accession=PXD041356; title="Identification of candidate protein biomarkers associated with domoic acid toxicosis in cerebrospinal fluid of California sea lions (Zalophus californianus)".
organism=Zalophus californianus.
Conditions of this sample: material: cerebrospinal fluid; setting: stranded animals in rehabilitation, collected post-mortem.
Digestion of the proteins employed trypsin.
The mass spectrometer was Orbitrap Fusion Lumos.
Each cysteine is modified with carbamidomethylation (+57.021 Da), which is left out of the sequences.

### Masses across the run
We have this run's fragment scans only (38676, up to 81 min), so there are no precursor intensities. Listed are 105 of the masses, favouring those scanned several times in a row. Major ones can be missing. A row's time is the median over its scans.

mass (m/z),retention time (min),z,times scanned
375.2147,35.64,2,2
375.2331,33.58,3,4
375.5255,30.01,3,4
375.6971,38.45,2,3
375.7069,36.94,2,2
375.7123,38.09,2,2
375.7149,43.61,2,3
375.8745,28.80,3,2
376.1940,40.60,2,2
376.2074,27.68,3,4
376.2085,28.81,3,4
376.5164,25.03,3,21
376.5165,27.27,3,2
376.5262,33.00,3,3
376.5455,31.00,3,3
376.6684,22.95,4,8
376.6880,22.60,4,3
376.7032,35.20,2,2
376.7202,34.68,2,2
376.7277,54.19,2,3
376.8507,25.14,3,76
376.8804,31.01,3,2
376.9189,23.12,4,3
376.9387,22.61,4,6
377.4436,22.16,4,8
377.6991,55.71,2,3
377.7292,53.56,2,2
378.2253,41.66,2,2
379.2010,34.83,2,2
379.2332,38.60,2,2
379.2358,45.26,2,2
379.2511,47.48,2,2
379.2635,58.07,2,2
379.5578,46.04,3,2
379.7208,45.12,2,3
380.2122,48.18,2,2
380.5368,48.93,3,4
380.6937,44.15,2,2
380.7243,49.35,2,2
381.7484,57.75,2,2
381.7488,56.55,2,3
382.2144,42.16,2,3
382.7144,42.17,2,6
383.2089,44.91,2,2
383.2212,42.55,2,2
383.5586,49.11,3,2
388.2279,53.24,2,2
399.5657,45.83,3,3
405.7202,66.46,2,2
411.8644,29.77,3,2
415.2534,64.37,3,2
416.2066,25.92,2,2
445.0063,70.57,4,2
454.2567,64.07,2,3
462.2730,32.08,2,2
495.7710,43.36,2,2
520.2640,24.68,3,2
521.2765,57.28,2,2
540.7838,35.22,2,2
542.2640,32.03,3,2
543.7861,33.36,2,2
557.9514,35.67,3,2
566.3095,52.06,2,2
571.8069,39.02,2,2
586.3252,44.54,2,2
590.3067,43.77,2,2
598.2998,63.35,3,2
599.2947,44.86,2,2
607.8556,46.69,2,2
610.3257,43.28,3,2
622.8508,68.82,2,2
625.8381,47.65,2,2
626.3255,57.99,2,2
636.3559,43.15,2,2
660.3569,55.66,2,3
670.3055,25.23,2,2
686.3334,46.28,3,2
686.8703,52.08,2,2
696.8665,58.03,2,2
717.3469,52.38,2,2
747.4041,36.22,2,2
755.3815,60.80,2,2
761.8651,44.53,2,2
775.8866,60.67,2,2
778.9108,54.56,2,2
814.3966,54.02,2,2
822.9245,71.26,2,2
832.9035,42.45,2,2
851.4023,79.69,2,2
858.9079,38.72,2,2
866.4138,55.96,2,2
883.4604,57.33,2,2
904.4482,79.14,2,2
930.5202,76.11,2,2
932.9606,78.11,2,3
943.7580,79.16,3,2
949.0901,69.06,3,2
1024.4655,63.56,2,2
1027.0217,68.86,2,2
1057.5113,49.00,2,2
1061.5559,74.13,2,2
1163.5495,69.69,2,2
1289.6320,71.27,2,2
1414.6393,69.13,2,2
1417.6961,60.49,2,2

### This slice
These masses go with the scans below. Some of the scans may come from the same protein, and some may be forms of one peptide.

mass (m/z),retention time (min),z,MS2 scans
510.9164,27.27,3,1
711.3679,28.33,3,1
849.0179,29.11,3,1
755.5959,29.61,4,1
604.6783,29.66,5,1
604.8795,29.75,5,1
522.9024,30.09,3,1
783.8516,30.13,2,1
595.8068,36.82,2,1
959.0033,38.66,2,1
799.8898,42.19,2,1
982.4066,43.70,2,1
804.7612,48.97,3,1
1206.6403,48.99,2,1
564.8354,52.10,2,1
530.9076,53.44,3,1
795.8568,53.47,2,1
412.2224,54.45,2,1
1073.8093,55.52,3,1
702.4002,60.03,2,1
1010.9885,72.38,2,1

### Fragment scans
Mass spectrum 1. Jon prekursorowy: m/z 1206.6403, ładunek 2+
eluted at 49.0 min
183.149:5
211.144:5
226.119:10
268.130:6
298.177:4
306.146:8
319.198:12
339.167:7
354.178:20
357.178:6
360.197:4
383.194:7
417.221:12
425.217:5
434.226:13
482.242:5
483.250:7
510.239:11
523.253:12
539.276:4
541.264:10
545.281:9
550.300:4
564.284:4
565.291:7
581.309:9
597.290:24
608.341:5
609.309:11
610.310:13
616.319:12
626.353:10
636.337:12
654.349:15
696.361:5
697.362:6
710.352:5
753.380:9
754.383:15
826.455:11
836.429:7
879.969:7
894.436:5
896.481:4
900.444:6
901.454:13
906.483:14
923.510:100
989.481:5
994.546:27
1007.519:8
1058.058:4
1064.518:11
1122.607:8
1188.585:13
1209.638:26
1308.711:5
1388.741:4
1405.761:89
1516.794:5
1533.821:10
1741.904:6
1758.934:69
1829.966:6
Labelled peaks: y3 +QGR 360.197, y4 +G 417.221, y5 +Q 545.281, y6 +A 616.319, y8 +PL 826.455, y9 +P 923.510, y10 +A 994.546, y11 +Q 1122.607, y12 +S 1209.638, y13 +V 1308.711, y14 +P 1405.761, y15 +Q 1533.821, y17 +PQ 1758.934, y17^2+ 879.969, y18 +A 1829.966, y21^2+ +PTS 1058.058, b2 +LP 211.144, b3 +S 298.177, b7 654.349, b10 +PQQ 1007.519, y9-NH3 906.483, y14-NH3 1388.741, y15-NH3 1516.794, y17-NH3 1741.904, b7-H2O 636.337, a2 183.149, a7 626.353, PQ internal 226.119, PQQ internal 354.178, PTSA internal 357.178, PSPT internal 383.194, APQQ internal 425.217, PSPTSA internal 541.264, PQQPV internal 550.300
Match: LPSPTSAPQQPVSQAPPLAQGQGR
ID confidence: 99%

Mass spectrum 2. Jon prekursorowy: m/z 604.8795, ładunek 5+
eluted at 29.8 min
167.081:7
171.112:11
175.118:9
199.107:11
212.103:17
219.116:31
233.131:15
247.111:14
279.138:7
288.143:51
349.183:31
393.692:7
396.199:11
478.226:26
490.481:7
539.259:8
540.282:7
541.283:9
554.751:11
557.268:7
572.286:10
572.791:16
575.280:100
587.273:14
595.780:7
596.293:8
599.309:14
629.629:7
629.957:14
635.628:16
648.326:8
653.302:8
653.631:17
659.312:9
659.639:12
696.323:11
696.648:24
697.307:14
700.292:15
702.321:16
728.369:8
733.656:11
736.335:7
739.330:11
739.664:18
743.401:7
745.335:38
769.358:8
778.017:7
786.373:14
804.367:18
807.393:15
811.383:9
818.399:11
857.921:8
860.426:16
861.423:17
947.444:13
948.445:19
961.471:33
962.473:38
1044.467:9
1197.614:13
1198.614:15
Labelled peaks: y1 +R 175.118, y3 +SS 349.183, y4 +E 478.226, y5 +P 575.280, y5^2+ 288.143, y7 +PN 786.373, y7^2+ 393.692, y9 +EE 1044.467, b13^2+ 769.358, b16^3+ +THE 635.628, b17^3+ +A 659.312, b18^3+ +E 702.321, b19^3+ +E 745.335, y5-H2O 557.268, y5-H2O^2+ 279.138, b3-NH3 396.199, b12-NH3^2+ 696.323, b14-NH3^2+ 811.383
Match: QQRPPSFSQQHSETHEAEEPNPESSR as its M+1 isotope
ID confidence: 90%

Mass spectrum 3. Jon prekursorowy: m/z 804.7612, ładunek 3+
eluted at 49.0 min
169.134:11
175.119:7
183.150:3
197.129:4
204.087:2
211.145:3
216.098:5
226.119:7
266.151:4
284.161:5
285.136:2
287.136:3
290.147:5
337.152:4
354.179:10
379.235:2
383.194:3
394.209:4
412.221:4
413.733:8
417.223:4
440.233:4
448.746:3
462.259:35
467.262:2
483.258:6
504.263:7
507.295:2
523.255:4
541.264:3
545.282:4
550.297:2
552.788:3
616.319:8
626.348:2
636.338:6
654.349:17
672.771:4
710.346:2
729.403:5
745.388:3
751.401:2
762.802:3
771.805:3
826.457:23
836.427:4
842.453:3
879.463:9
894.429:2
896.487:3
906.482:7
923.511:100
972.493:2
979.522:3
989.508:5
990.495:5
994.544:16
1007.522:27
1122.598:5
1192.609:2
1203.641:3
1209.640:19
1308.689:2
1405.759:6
The same neutral mass as scan 1, in a different charge state and at about the same time. Recurring here: scan 1's y5, y6, y8, y9, y10, y11, y12 and y14.
Labelled peaks: y1 +R 175.119, y4 +GQG 417.223, y5 +Q 545.282, y6 +A 616.319, y7 +L 729.403, y8 +P 826.457, y8^2+ 413.733, y9 +P 923.511, y9^2+ 462.259, y10 +A 994.544, y11 +Q 1122.598, y12 +S 1209.640, y14 +PV 1405.759, b2 +LP 211.145, b7 654.349, b8 +P 751.401, b9 +Q 879.463, b10 +Q 1007.522, b12 +PV 1203.641, y9-NH3 906.482, y12-NH3 1192.609, b7-H2O 636.338, b10-H2O 989.508, b10-NH3 990.495, a2 183.150, a10 979.522, PV-CO internal 169.134, PV internal 197.129, SQ internal 216.098, PQ internal 226.119, APP internal 266.151, PVS internal 284.161, SQA internal 287.136, PQQ internal 354.179, APPL internal 379.235, PSPT internal 383.194, QAPP internal 394.209, QPVS internal 412.221, PLAQG internal 467.262, PVSQA internal 483.258, PPLAQ internal 507.295, PSPTSA internal 541.264, PQQPV internal 550.297
Match: LPSPTSAPQQPVSQAPPLAQGQGR
ID confidence: 98%

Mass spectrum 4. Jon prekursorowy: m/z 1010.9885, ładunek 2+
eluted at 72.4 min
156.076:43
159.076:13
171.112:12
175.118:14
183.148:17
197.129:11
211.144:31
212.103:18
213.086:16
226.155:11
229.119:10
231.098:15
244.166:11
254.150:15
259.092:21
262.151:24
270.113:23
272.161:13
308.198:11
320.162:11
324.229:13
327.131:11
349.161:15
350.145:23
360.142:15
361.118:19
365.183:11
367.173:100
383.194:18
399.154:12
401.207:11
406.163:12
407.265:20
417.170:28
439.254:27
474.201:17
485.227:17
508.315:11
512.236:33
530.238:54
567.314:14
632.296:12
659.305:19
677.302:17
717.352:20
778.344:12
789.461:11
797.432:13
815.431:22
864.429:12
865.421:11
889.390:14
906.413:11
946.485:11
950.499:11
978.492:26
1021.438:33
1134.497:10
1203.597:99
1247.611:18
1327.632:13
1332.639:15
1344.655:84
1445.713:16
Labelled peaks: y1 +H 156.076, y3 +PN 367.173, y6 +TFY 778.344, y7 +Q 906.413, y8 +D 1021.438, y10 +LI 1247.611, b2 +LG 171.112, b3 +T 272.161, b4 +E 401.207, b5 +E 530.238, b6 +F 677.302, b12 1344.655, y3-H2O 349.161, y3-NH3 350.145, y7-NH3 889.390, b3-H2O 254.150, b4-H2O 383.194, b5-H2O 512.236, b6-H2O 659.305, b12-NH3 1327.632, a3 244.166, GT internal 159.076, PL-CO internal 183.148, PL internal 211.144, PN internal 212.103, TE-H2O internal 213.086, ID internal 229.119, TE internal 231.098, EE internal 259.092, PLI internal 324.229, TEE internal 360.142, EEF internal 406.163, PLID internal 439.254, PLIDQ internal 567.314
Match: LGTEEFPLIDQTFYPNH
ID confidence: 99%

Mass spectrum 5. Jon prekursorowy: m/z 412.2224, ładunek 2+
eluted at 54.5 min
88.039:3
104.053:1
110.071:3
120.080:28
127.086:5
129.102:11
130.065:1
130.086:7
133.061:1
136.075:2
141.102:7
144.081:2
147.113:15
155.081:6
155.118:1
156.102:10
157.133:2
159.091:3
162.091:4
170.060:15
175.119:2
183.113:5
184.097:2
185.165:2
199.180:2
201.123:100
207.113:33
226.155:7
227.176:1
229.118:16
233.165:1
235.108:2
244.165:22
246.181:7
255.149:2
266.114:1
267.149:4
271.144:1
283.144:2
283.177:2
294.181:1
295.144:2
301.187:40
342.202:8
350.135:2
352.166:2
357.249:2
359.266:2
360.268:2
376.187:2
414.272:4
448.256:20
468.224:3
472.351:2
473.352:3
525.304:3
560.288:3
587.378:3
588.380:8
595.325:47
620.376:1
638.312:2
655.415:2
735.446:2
Labelled peaks: y1 +K 147.113, y2 +P 244.165, y3 +G 301.187, y4 +F 448.256, y5 +F 595.325, b2 +DI 229.118, b3 +F 376.187, y1-H2O 129.102, y1-NH3 130.086, y2-H2O 226.155, y3-H2O 283.177, a1 88.039, a2 201.123, GP-CO internal 127.086, GP internal 155.081, FF-CO internal 267.149, FF internal 295.144, FFG internal 352.166, imm. F 120.080
Match: DIFFGPK
ID confidence: 99%
Probably co-isolated: SFDLLVK/2 at m/z 411.24, with b2 235.108, y2 246.181, b3 350.135, y3 359.266, y4 472.351, y5 587.378

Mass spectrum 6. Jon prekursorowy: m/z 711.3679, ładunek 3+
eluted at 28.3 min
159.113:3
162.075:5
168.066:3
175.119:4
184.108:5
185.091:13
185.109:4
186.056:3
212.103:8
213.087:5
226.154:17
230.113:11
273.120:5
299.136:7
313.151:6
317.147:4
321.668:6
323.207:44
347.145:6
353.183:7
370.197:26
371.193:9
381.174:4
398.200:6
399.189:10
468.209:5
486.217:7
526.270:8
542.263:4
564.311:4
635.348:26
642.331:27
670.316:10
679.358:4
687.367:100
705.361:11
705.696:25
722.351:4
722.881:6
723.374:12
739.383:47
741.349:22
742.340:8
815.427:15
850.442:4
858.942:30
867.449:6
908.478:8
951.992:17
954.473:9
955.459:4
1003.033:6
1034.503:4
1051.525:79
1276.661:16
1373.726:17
Labelled peaks: y1 +R 175.119, y6 642.331, y6^2+ 321.668, y7 +P 739.383, y7^2+ 370.197, y9 +GA 867.449, y10 +S 954.473, y11 +P 1051.525, y11^2+ 526.270, y13 +PK 1276.661, y14 +P 1373.726, y14^2+ 687.367, y15^2+ +A 722.881, y17^2+ +GQ 815.427, y18^2+ +S 858.942, y19^2+ +V 908.478, y20^2+ +S 951.992, b2 +QT 230.113, b3 +S 317.147, y7-NH3 722.351, y11-NH3 1034.503, b2-H2O 212.103, b2-NH3 213.087, b3-H2O 299.136, b4-H2O 398.200, b4-NH3 399.189, b5-NH3 486.217, b6-H2O 542.263, b7-H2O 670.316, b8-H2O 741.349, b8-NH3 742.340, prec-H2O^3+ 705.361, prec-NH3^3+ 705.696, PS internal 185.091, PK internal 226.154, SGQ internal 273.120, PSGA internal 313.151, PPK internal 323.207, PPKPSG internal 564.311
Match: QTSVSGQAPPKPSGAPPGGQQR
ID confidence: 99%

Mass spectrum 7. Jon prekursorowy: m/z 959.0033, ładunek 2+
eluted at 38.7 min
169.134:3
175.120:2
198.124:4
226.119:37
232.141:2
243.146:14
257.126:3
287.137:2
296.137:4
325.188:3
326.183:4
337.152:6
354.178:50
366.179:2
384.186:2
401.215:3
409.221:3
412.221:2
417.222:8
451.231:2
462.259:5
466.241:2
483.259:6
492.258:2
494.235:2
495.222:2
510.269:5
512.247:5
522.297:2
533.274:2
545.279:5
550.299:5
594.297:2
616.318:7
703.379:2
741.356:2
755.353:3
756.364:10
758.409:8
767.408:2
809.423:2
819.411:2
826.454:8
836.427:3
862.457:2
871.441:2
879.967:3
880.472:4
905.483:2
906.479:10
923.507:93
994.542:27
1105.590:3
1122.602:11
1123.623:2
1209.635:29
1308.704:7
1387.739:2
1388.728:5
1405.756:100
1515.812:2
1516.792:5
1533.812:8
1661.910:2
Against scan 3, this peptide measures about 495.27 Da lighter. Shared peaks include that scan's y6, y8, y9, y9^2+, y10, y11, y12 and y14. Shifted by that mass: scan 3's b9 to 384.186 (b4 here), b10 to 512.247 (b5 here).
Labelled peaks: y1 +R 175.120, y2 +G 232.141, y4 +GQ 417.222, y5 +Q 545.279, y6 +A 616.318, y8 +PL 826.454, y9 +P 923.507, y9^2+ 462.259, y10 +A 994.542, y11 +Q 1122.602, y12 +S 1209.635, y13 +V 1308.704, y14 +P 1405.756, y14^2+ 703.379, y15 +Q 1533.812, y15^2+ 767.408, y17^2+ +PQ 879.967, b4 384.186, b5 +Q 512.247, y8-NH3 809.423, y9-NH3 906.479, y14-H2O 1387.739, y14-NH3 1388.728, y15-H2O 1515.812, y15-NH3 1516.792, y15-H2O^2+ 758.409, b4-H2O 366.179, b5-H2O 494.235, b5-NH3 495.222, PQ-CO internal 198.124, PQ internal 226.119, QQ internal 257.126, SQA internal 287.137, QPV internal 325.188, PQQ internal 354.178, QPVS internal 412.221, PQQP internal 451.231, PVSQA internal 483.259, PQQPV internal 550.299, y17^2+ isotope 880.472
Match: SAPQQPVSQAPPLAQGQGR
ID confidence: 99%

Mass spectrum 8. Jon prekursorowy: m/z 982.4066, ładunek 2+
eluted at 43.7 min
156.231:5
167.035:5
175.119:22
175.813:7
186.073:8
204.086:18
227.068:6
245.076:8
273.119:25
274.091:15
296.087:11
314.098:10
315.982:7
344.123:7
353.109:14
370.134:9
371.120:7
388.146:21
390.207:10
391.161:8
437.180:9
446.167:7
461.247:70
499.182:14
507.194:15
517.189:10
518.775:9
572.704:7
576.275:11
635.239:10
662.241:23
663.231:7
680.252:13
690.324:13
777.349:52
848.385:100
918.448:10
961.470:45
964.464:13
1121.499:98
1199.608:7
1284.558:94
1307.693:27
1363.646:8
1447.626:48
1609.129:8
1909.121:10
Labelled peaks: y1 +R 175.119, y4 +GSA 390.207, y5 +A 461.247, y6 +D 576.275, y8 +SN 777.349, y9 +A 848.385, y10 +I 961.470, y11 +C 1121.499, y12 +Y 1284.558, y13 +Y 1447.626, b2 +ED 245.076, b5 +SGQ 517.189, b6 +Y 680.252, b2-H2O 227.068, b3-H2O 314.098, b4-H2O 371.120, b5-H2O 499.182, b6-H2O 662.241, b6-NH3 663.231, SGQ internal 273.119, DSGQ internal 388.146
Match: EDSGQYYCIASNDAGSAR
ID confidence: 99%

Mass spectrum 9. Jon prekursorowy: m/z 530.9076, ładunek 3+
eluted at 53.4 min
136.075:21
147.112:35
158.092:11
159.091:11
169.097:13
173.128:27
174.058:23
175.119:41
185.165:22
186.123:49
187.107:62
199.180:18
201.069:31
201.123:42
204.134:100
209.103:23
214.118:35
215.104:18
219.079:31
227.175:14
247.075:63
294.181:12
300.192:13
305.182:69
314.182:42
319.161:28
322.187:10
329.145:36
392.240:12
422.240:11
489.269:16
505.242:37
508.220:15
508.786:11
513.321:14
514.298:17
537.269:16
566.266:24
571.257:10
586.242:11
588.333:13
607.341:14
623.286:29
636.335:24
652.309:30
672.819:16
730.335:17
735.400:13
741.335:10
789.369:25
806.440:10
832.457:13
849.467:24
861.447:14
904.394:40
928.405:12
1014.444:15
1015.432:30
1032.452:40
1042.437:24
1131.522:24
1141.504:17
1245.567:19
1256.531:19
Labelled peaks: y1 +K 147.112, y2 +G 204.134, y3 +D 319.161, y4 +W 505.242, y5 +F 652.309, y6 +H 789.369, y7 +D 904.394, y8 +Q 1032.452, y9 +V 1131.522, y9^2+ 566.266, y10 +N 1245.567, y10^2+ 623.286, y11^2+ +V 672.819, y12^2+ +D 730.335, b2 +MD 247.075, y2-H2O 186.123, y2-NH3 187.107, y8-H2O 1014.444, y8-NH3 1015.432, y8-NH3^2+ 508.220, a2 219.079, VN internal 214.118, DV internal 215.104, DVN internal 329.145, DHFW internal 586.242, imm. W 159.091
Match: MDVNVQDHFWDGK
ID confidence: 99%

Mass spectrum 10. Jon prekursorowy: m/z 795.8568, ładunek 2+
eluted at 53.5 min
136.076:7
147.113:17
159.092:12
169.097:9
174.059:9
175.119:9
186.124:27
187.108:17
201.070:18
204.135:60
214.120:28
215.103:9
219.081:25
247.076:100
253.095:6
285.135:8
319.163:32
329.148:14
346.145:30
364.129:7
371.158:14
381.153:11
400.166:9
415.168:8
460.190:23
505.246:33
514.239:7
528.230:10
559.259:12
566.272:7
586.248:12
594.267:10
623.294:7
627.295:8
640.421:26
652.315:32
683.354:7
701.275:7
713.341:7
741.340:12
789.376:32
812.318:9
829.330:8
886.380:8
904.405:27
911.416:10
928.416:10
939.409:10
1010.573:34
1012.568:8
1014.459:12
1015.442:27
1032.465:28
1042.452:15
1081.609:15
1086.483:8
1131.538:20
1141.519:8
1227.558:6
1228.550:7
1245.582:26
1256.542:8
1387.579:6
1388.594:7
The same neutral mass as scan 9, at another charge and at about the same time. The peaks in common include scan 9's y5, y6, y7, y8, y9, y9^2+, y10 and y10^2+.
Labelled peaks: y1 +K 147.113, y2 +G 204.135, y3 +D 319.163, y4 +W 505.246, y5 +F 652.315, y6 +H 789.376, y7 +D 904.405, y8 +Q 1032.465, y9 +V 1131.538, y9^2+ 566.272, y10 +N 1245.582, y10^2+ 623.294, b2 +MD 247.076, b3 +V 346.145, b4 +N 460.190, b5 +V 559.259, b8 +QDH 939.409, b9 +F 1086.483, b11 +WD 1387.579, y2-H2O 186.124, y2-NH3 187.108, y7-H2O 886.380, y8-H2O 1014.459, y8-NH3 1015.442, y10-H2O 1227.558, y10-NH3 1228.550, a2 219.081, a8 911.416, VN internal 214.120, DV internal 215.103, DH internal 253.095, HF internal 285.135, DVN internal 329.148, QDH internal 381.153, DHF internal 400.166, DHFW internal 586.248, imm. W 159.092, b11 isotope 1388.594
Match: MDVNVQDHFWDGK
ID confidence: 99%

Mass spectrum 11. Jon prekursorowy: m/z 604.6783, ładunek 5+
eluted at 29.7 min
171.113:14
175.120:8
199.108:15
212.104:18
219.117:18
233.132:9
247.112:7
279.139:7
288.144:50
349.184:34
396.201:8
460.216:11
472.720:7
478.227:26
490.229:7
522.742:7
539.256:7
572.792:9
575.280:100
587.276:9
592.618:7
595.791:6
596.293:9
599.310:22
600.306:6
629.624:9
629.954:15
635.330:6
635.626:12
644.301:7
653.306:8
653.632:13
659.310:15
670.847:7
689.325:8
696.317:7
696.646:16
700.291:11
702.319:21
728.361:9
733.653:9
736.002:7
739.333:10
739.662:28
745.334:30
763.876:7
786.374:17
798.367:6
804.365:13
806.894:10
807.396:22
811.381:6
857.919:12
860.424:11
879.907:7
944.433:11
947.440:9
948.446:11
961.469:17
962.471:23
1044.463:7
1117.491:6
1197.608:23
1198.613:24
Labelled peaks: y1 +R 175.120, y3 +SS 349.184, y4 +E 478.227, y5 +P 575.280, y5^2+ 288.144, y6 +N 689.325, y7 +P 786.374, y9 +EE 1044.463, b15^3+ 592.618, b16^3+ +E 635.626, b17^3+ +A 659.310, b18^3+ +E 702.319, b19^2+ +E 1117.491, b19^3+ 745.334, y4-H2O 460.216, y5-H2O^2+ 279.139, b3-NH3 396.201, b14-NH3^2+ 811.381, b15-NH3^2+ 879.907, b16-NH3^2+ 944.433, PN internal 212.104, PPSFSQ internal 644.301
Match: QQRPPSFSQQHSETHEAEEPNPESSR
ID confidence: 90%

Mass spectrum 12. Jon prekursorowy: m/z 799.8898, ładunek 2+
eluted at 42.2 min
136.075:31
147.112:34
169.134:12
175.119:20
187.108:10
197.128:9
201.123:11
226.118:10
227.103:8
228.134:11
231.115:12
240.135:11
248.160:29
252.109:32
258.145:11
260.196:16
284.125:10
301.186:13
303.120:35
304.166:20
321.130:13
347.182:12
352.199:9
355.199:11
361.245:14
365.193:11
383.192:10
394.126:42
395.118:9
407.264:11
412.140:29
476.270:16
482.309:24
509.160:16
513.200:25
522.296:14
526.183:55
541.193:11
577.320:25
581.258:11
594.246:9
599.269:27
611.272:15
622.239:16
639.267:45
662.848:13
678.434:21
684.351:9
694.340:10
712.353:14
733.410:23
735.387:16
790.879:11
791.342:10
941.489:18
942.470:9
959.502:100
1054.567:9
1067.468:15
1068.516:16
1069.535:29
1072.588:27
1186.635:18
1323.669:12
Labelled peaks: y1 +K 147.112, y2 +T 248.160, y3 +L 361.245, y4 +D 476.270, y5 +T 577.320, y7 +GV 733.410, y9 +PE 959.502, y10 +L 1072.588, y11 +N 1186.635, b3 +NCH 412.140, b4 +N 526.183, b5 +L 639.267, y9-H2O 941.489, y9-NH3 942.470, y10-H2O 1054.567, b3-H2O 394.126, b3-NH3 395.118, b4-NH3 509.160, b5-NH3 622.239, a5 611.272, prec-NH3^2+ 790.879, VT internal 201.123, PE internal 227.103, NL internal 228.134, GVT-H2O internal 240.135, HN internal 252.109, GVT internal 258.145, PEG internal 284.125, HNL internal 365.193, PEGV internal 383.192, PEGVTD internal 599.269
Match: NCHNLPEGVTDLTK as its M+1 isotope
ID confidence: 99%

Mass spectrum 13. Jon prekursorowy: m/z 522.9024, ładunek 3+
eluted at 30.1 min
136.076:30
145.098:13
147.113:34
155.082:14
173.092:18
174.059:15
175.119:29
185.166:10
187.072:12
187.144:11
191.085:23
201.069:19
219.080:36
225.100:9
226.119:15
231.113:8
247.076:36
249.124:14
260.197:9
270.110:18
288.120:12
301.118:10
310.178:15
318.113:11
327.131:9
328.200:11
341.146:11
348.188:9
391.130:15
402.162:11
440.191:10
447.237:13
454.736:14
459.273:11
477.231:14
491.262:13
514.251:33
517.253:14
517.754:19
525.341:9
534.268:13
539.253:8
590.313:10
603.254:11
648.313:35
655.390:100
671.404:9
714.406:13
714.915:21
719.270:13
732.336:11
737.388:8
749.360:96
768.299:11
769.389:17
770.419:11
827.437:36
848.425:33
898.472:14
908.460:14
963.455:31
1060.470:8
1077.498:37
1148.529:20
Labelled peaks: y1 +K 147.113, y2 +Y 310.178, y3 +H 447.237, y4 +S 534.268, y5 +N 648.313, y6 +T 749.360, y7 +V 848.425, y8 +D 963.455, y9 +N 1077.498, y9^2+ 539.253, y10 +A 1148.529, b2 +MD 247.076, b3 +A 318.113, b7 719.270, y6-NH3 732.336, y9-NH3 1060.470, a2 219.080, DAT-H2O internal 270.110, DAT internal 288.120, TAND internal 402.162, TNSH internal 440.191, imm. Y 136.076
Match: MDATANDVTNSHYK
ID confidence: 99%
Probably co-isolated: VNKDNEEFIESNK/3 at m/z 522.59, with y3 348.188, y4 477.231, y5 590.313, y6 737.388

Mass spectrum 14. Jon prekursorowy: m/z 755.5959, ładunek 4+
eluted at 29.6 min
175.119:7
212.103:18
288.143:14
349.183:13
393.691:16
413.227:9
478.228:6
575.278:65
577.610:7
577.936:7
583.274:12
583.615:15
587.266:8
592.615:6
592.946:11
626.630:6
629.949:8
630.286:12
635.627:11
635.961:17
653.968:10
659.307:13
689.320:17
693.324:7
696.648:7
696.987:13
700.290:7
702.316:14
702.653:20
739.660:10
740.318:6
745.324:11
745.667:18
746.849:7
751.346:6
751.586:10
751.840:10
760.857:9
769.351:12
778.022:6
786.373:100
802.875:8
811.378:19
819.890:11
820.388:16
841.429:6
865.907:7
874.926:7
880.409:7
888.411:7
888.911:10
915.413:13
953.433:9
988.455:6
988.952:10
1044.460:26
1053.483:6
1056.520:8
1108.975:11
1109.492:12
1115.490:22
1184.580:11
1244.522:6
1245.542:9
The same neutral mass as scan 11, at another charge and at about the same time. The peaks in common include scan 11's y1, y3, y4, y5, y5^2+, y6, y7 and y9.
Labelled peaks: y1 +R 175.119, y3 +SS 349.183, y4 +E 478.228, y5 +P 575.278, y5^2+ 288.143, y6 +N 689.320, y7 +P 786.373, y7^2+ 393.691, y8 +E 915.413, y9 +E 1044.460, y10 +A 1115.490, y11 +E 1244.522, b3 +QQR 413.227, b7 841.429, b9 +SQ 1056.520, b10 +Q 1184.580, b13^2+ +HSE 769.351, b14^2+ +T 819.890, b15^2+ +H 888.411, b15^3+ 592.615, b16^3+ +E 635.627, b17^2+ +A 988.455, b17^3+ 659.307, b18^3+ +E 702.316, b19^3+ +E 745.324, b13-NH3^2+ 760.857, b14-NH3^2+ 811.378, b19-NH3^2+ 1108.975, prec-NH3^4+ 751.346, PN internal 212.103, b15^3+ isotope 592.946, b16^3+ isotope 635.961, b18^3+ isotope 702.653, b14^2+ isotope 820.388, b15^2+ isotope 888.911, b17^2+ isotope 988.952
Match: QQRPPSFSQQHSETHEAEEPNPESSR
ID confidence: 99%

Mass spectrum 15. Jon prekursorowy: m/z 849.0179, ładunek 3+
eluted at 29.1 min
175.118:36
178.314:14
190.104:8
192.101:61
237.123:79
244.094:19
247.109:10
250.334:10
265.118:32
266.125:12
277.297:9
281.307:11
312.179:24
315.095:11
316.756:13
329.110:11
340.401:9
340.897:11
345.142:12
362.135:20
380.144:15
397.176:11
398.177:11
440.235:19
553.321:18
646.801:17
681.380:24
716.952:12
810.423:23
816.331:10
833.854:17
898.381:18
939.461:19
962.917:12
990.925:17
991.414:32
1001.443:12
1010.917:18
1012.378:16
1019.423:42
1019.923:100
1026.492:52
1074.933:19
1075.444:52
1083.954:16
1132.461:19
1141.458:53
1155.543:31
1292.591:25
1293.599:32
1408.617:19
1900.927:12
Labelled peaks: y1 +R 175.118, y2 +H 312.179, y3 +Q 440.235, y4 +L 553.321, y5 +Q 681.380, y6 +E 810.423, y7 +E 939.461, y8 +S 1026.492, y9 +E 1155.543, y10 +H 1292.591, y10^2+ 646.801, y17^2+ 1019.423, b2 +YT 265.118, b3 +D 380.144, y17-NH3^2+ 1010.917, y18-NH3^2+ 1074.933, y19-NH3^2+ 1132.461, b2-H2O 247.109, b3-H2O 362.135, a2 237.123, DQ internal 244.094, QH internal 266.125, TDQ internal 345.142, y17^2+ isotope 1019.923, y10 isotope 1293.599
Match: YTDQGGEEEEDHESEEQLQHR
ID confidence: 99%

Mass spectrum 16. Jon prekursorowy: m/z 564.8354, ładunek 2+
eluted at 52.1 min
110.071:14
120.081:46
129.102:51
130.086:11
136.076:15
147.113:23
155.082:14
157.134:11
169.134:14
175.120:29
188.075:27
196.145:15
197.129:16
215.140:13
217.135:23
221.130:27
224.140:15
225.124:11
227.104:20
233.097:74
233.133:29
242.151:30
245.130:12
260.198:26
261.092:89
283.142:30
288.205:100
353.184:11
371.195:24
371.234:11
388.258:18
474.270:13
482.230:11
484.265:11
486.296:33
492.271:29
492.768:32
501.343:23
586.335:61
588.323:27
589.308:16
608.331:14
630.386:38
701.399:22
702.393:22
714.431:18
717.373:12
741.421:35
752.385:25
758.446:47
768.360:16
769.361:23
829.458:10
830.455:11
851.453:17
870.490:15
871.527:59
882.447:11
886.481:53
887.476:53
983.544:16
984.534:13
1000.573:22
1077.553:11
Labelled peaks: y1 +K 147.113, y2 +L 260.198, y3 +Q 388.258, y4 +I 501.343, y5 +E 630.386, y8 +LQE 1000.573, b6 741.421, y1-H2O 129.102, y1-NH3 130.086, y3-NH3 371.234, y8-NH3 983.544
Match: KLQEEIQLK
ID confidence: 98%

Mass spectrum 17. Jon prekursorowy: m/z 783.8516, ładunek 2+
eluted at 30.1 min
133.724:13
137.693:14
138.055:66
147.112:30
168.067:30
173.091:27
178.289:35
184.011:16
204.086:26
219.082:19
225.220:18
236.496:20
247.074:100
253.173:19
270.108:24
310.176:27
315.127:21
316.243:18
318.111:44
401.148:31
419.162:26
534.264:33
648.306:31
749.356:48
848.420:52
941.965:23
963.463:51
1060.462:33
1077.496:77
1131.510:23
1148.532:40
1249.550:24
Same neutral mass as scan 13, at another charge and at about the same time. The peaks in common include that scan's y2, y4, y5, y6, y7, y8, y9 and y10.
Labelled peaks: y1 +K 147.112, y2 +Y 310.176, y4 +SH 534.264, y5 +N 648.306, y6 +T 749.356, y7 +V 848.420, y8 +D 963.463, y9 +N 1077.496, y10 +A 1148.532, b2 +MD 247.074, b3 +A 318.111, b4 +T 419.162, y9-NH3 1060.462, y10-NH3 1131.510, b4-H2O 401.148, a2 219.082, AT internal 173.091
Match: MDATANDVTNSHYK
ID confidence: 99%

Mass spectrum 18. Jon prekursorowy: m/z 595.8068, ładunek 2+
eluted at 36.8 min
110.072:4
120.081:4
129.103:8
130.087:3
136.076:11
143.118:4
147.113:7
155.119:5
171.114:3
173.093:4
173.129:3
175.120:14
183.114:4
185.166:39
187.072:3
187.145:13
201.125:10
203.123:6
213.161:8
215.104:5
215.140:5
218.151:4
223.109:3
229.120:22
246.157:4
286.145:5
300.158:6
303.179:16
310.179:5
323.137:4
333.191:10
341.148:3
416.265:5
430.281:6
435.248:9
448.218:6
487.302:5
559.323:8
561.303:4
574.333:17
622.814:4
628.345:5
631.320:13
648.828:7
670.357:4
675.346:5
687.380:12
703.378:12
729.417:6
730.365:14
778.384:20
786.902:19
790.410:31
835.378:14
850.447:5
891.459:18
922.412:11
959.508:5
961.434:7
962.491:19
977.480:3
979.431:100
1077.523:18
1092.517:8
Labelled peaks: y1 +R 175.120, y3 +AG 303.179, y4 +L 416.265, y5 +A 487.302, y6 +S 574.333, y7 +E 703.378, y8 +S 790.410, y9 +T 891.459, y10 +A 962.491, y11 +D 1077.523, b2 +ID 229.120, b3 +A 300.158, a2 201.125
Match: IDATSESALAGR
ID confidence: 99%

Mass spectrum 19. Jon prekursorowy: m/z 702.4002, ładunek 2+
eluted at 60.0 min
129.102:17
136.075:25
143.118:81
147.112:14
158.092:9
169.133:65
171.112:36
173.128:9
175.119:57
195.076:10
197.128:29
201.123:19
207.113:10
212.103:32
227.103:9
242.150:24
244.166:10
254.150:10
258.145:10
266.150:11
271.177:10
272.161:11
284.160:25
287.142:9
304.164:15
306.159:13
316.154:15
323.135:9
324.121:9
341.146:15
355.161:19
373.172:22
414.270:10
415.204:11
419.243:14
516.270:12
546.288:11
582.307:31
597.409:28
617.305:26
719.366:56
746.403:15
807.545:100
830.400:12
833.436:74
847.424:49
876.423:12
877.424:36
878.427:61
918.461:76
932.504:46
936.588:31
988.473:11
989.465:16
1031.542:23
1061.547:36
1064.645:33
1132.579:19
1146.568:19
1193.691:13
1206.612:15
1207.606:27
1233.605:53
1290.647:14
Labelled peaks: y1 +R 175.119, y2 +E 304.164, y7 746.403, y8 +S 833.436, b2 +AV 171.112, b3 +S 258.145, y1-NH3 158.092, a2 143.118
Match: AVSSLLSLGKGSER
ID confidence: 45%
Probably co-isolated: GISDLAQHYLMR/2 at m/z 702.36, with y2 306.159, b4 373.172, y3 419.243, y4 582.307, y5 719.366, y6 847.424, y7 918.461, y8 1031.542, y9 1146.568, y10 1233.605

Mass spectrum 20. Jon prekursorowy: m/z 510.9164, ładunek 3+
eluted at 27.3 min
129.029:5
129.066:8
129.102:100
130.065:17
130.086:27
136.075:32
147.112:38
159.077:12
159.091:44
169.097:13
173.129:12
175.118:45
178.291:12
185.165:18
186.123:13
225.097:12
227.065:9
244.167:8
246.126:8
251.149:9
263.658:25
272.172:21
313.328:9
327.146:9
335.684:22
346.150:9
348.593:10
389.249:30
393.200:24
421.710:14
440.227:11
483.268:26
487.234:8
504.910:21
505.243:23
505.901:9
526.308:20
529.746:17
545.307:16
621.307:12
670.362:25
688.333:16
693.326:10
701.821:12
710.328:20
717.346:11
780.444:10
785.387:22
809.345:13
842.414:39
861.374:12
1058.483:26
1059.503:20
Labelled peaks: y1 +R 175.118, y3 +TI 389.249, y4 +H 526.308, y4^2+ 263.658, y6 +GS 670.362, y6^2+ 335.684, y7 +N[Deamidated] 785.387, y7^2+ 393.200, y8 +G 842.414, y8^2+ 421.710, y10 +SE 1058.483, y10^2+ 529.746, y13^2+ +GTW 701.821, b2 +KG 186.123, b8 861.374, b2-NH3 169.097, prec-H2O^3+ 504.910, prec-NH3^3+ 505.243, GT internal 159.077, SH internal 225.097, imm. W 159.091
Match: KGTWSEGN[Deamidated]GSHTIR
ID confidence: 99%

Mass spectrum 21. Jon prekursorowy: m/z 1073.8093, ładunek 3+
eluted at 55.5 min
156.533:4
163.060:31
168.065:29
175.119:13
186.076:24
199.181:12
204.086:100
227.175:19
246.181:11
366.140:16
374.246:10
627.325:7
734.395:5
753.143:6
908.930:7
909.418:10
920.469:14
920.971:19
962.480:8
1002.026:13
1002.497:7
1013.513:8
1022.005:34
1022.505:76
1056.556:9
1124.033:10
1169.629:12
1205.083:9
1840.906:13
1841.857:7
Labelled peaks: nothing assigned
Match: no reliable match

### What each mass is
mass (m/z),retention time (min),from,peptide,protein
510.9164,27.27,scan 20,KGTWSEGN[Deamidated]GSHTIR,SND1
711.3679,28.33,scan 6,QTSVSGQAPPKPSGAPPGGQQR,SYN1
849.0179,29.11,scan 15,YTDQGGEEEEDHESEEQLQHR,COQ9
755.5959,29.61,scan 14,QQRPPSFSQQHSETHEAEEPNPESSR,COQ9
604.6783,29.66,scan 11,QQRPPSFSQQHSETHEAEEPNPESSR,COQ9
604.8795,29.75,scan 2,QQRPPSFSQQHSETHEAEEPNPESSR as its M+1 isotope,COQ9
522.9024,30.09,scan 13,MDATANDVTNSHYK,PDIA4
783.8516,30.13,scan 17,MDATANDVTNSHYK,PDIA4
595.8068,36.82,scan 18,IDATSESALAGR,PDIA4
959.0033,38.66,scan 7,SAPQQPVSQAPPLAQGQGR,SYN1
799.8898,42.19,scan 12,NCHNLPEGVTDLTK as its M+1 isotope,SCRG1
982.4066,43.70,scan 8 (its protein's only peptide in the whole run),EDSGQYYCIASNDAGSAR,JAM3 (rests on one peptide)
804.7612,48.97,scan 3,LPSPTSAPQQPVSQAPPLAQGQGR,SYN1
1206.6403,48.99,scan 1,LPSPTSAPQQPVSQAPPLAQGQGR,SYN1
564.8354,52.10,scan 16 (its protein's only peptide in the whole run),KLQEEIQLK,DES (rests on one peptide)
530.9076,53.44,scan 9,MDVNVQDHFWDGK,SCRG1
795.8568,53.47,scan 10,MDVNVQDHFWDGK,SCRG1
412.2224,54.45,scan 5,DIFFGPK,SCRG1
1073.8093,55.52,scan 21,unassigned,-
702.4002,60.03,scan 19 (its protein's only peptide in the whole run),AVSSLLSLGKGSER (only a guess),"TMEM82, if the peptide is right (rests on one peptide)"
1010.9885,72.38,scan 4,LGTEEFPLIDQTFYPNH,SYN1

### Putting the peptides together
- Scans 1, 3, 4, 6 and 7: 4 peptides of Synapsin-1 (SYN1, A0A6J2E2W3). These scans cover residues 239-255, 508-531 and 566-587 of its 704 residues.
- Scans 2, 11, 14 and 15: 2 peptides of Ubiquinone biosynthesis protein (COQ9, A0A6J2F9M3). These scans cover residues 52-77 and 82-102 of its 318 residues.
- Scans 5, 9, 10 and 12: 3 peptides of Scrapie-responsive protein 1 (SCRG1, A0A6J2DER4). These scans cover residues 37-63 and 82-88 of its 98 residues.
- Scans 13, 17 and 18: 2 peptides of Protein disulfide-isomerase A4 (PDIA4, A0A6J2BJE6). These scans cover residues 115-126 and 578-591 of its 640 residues.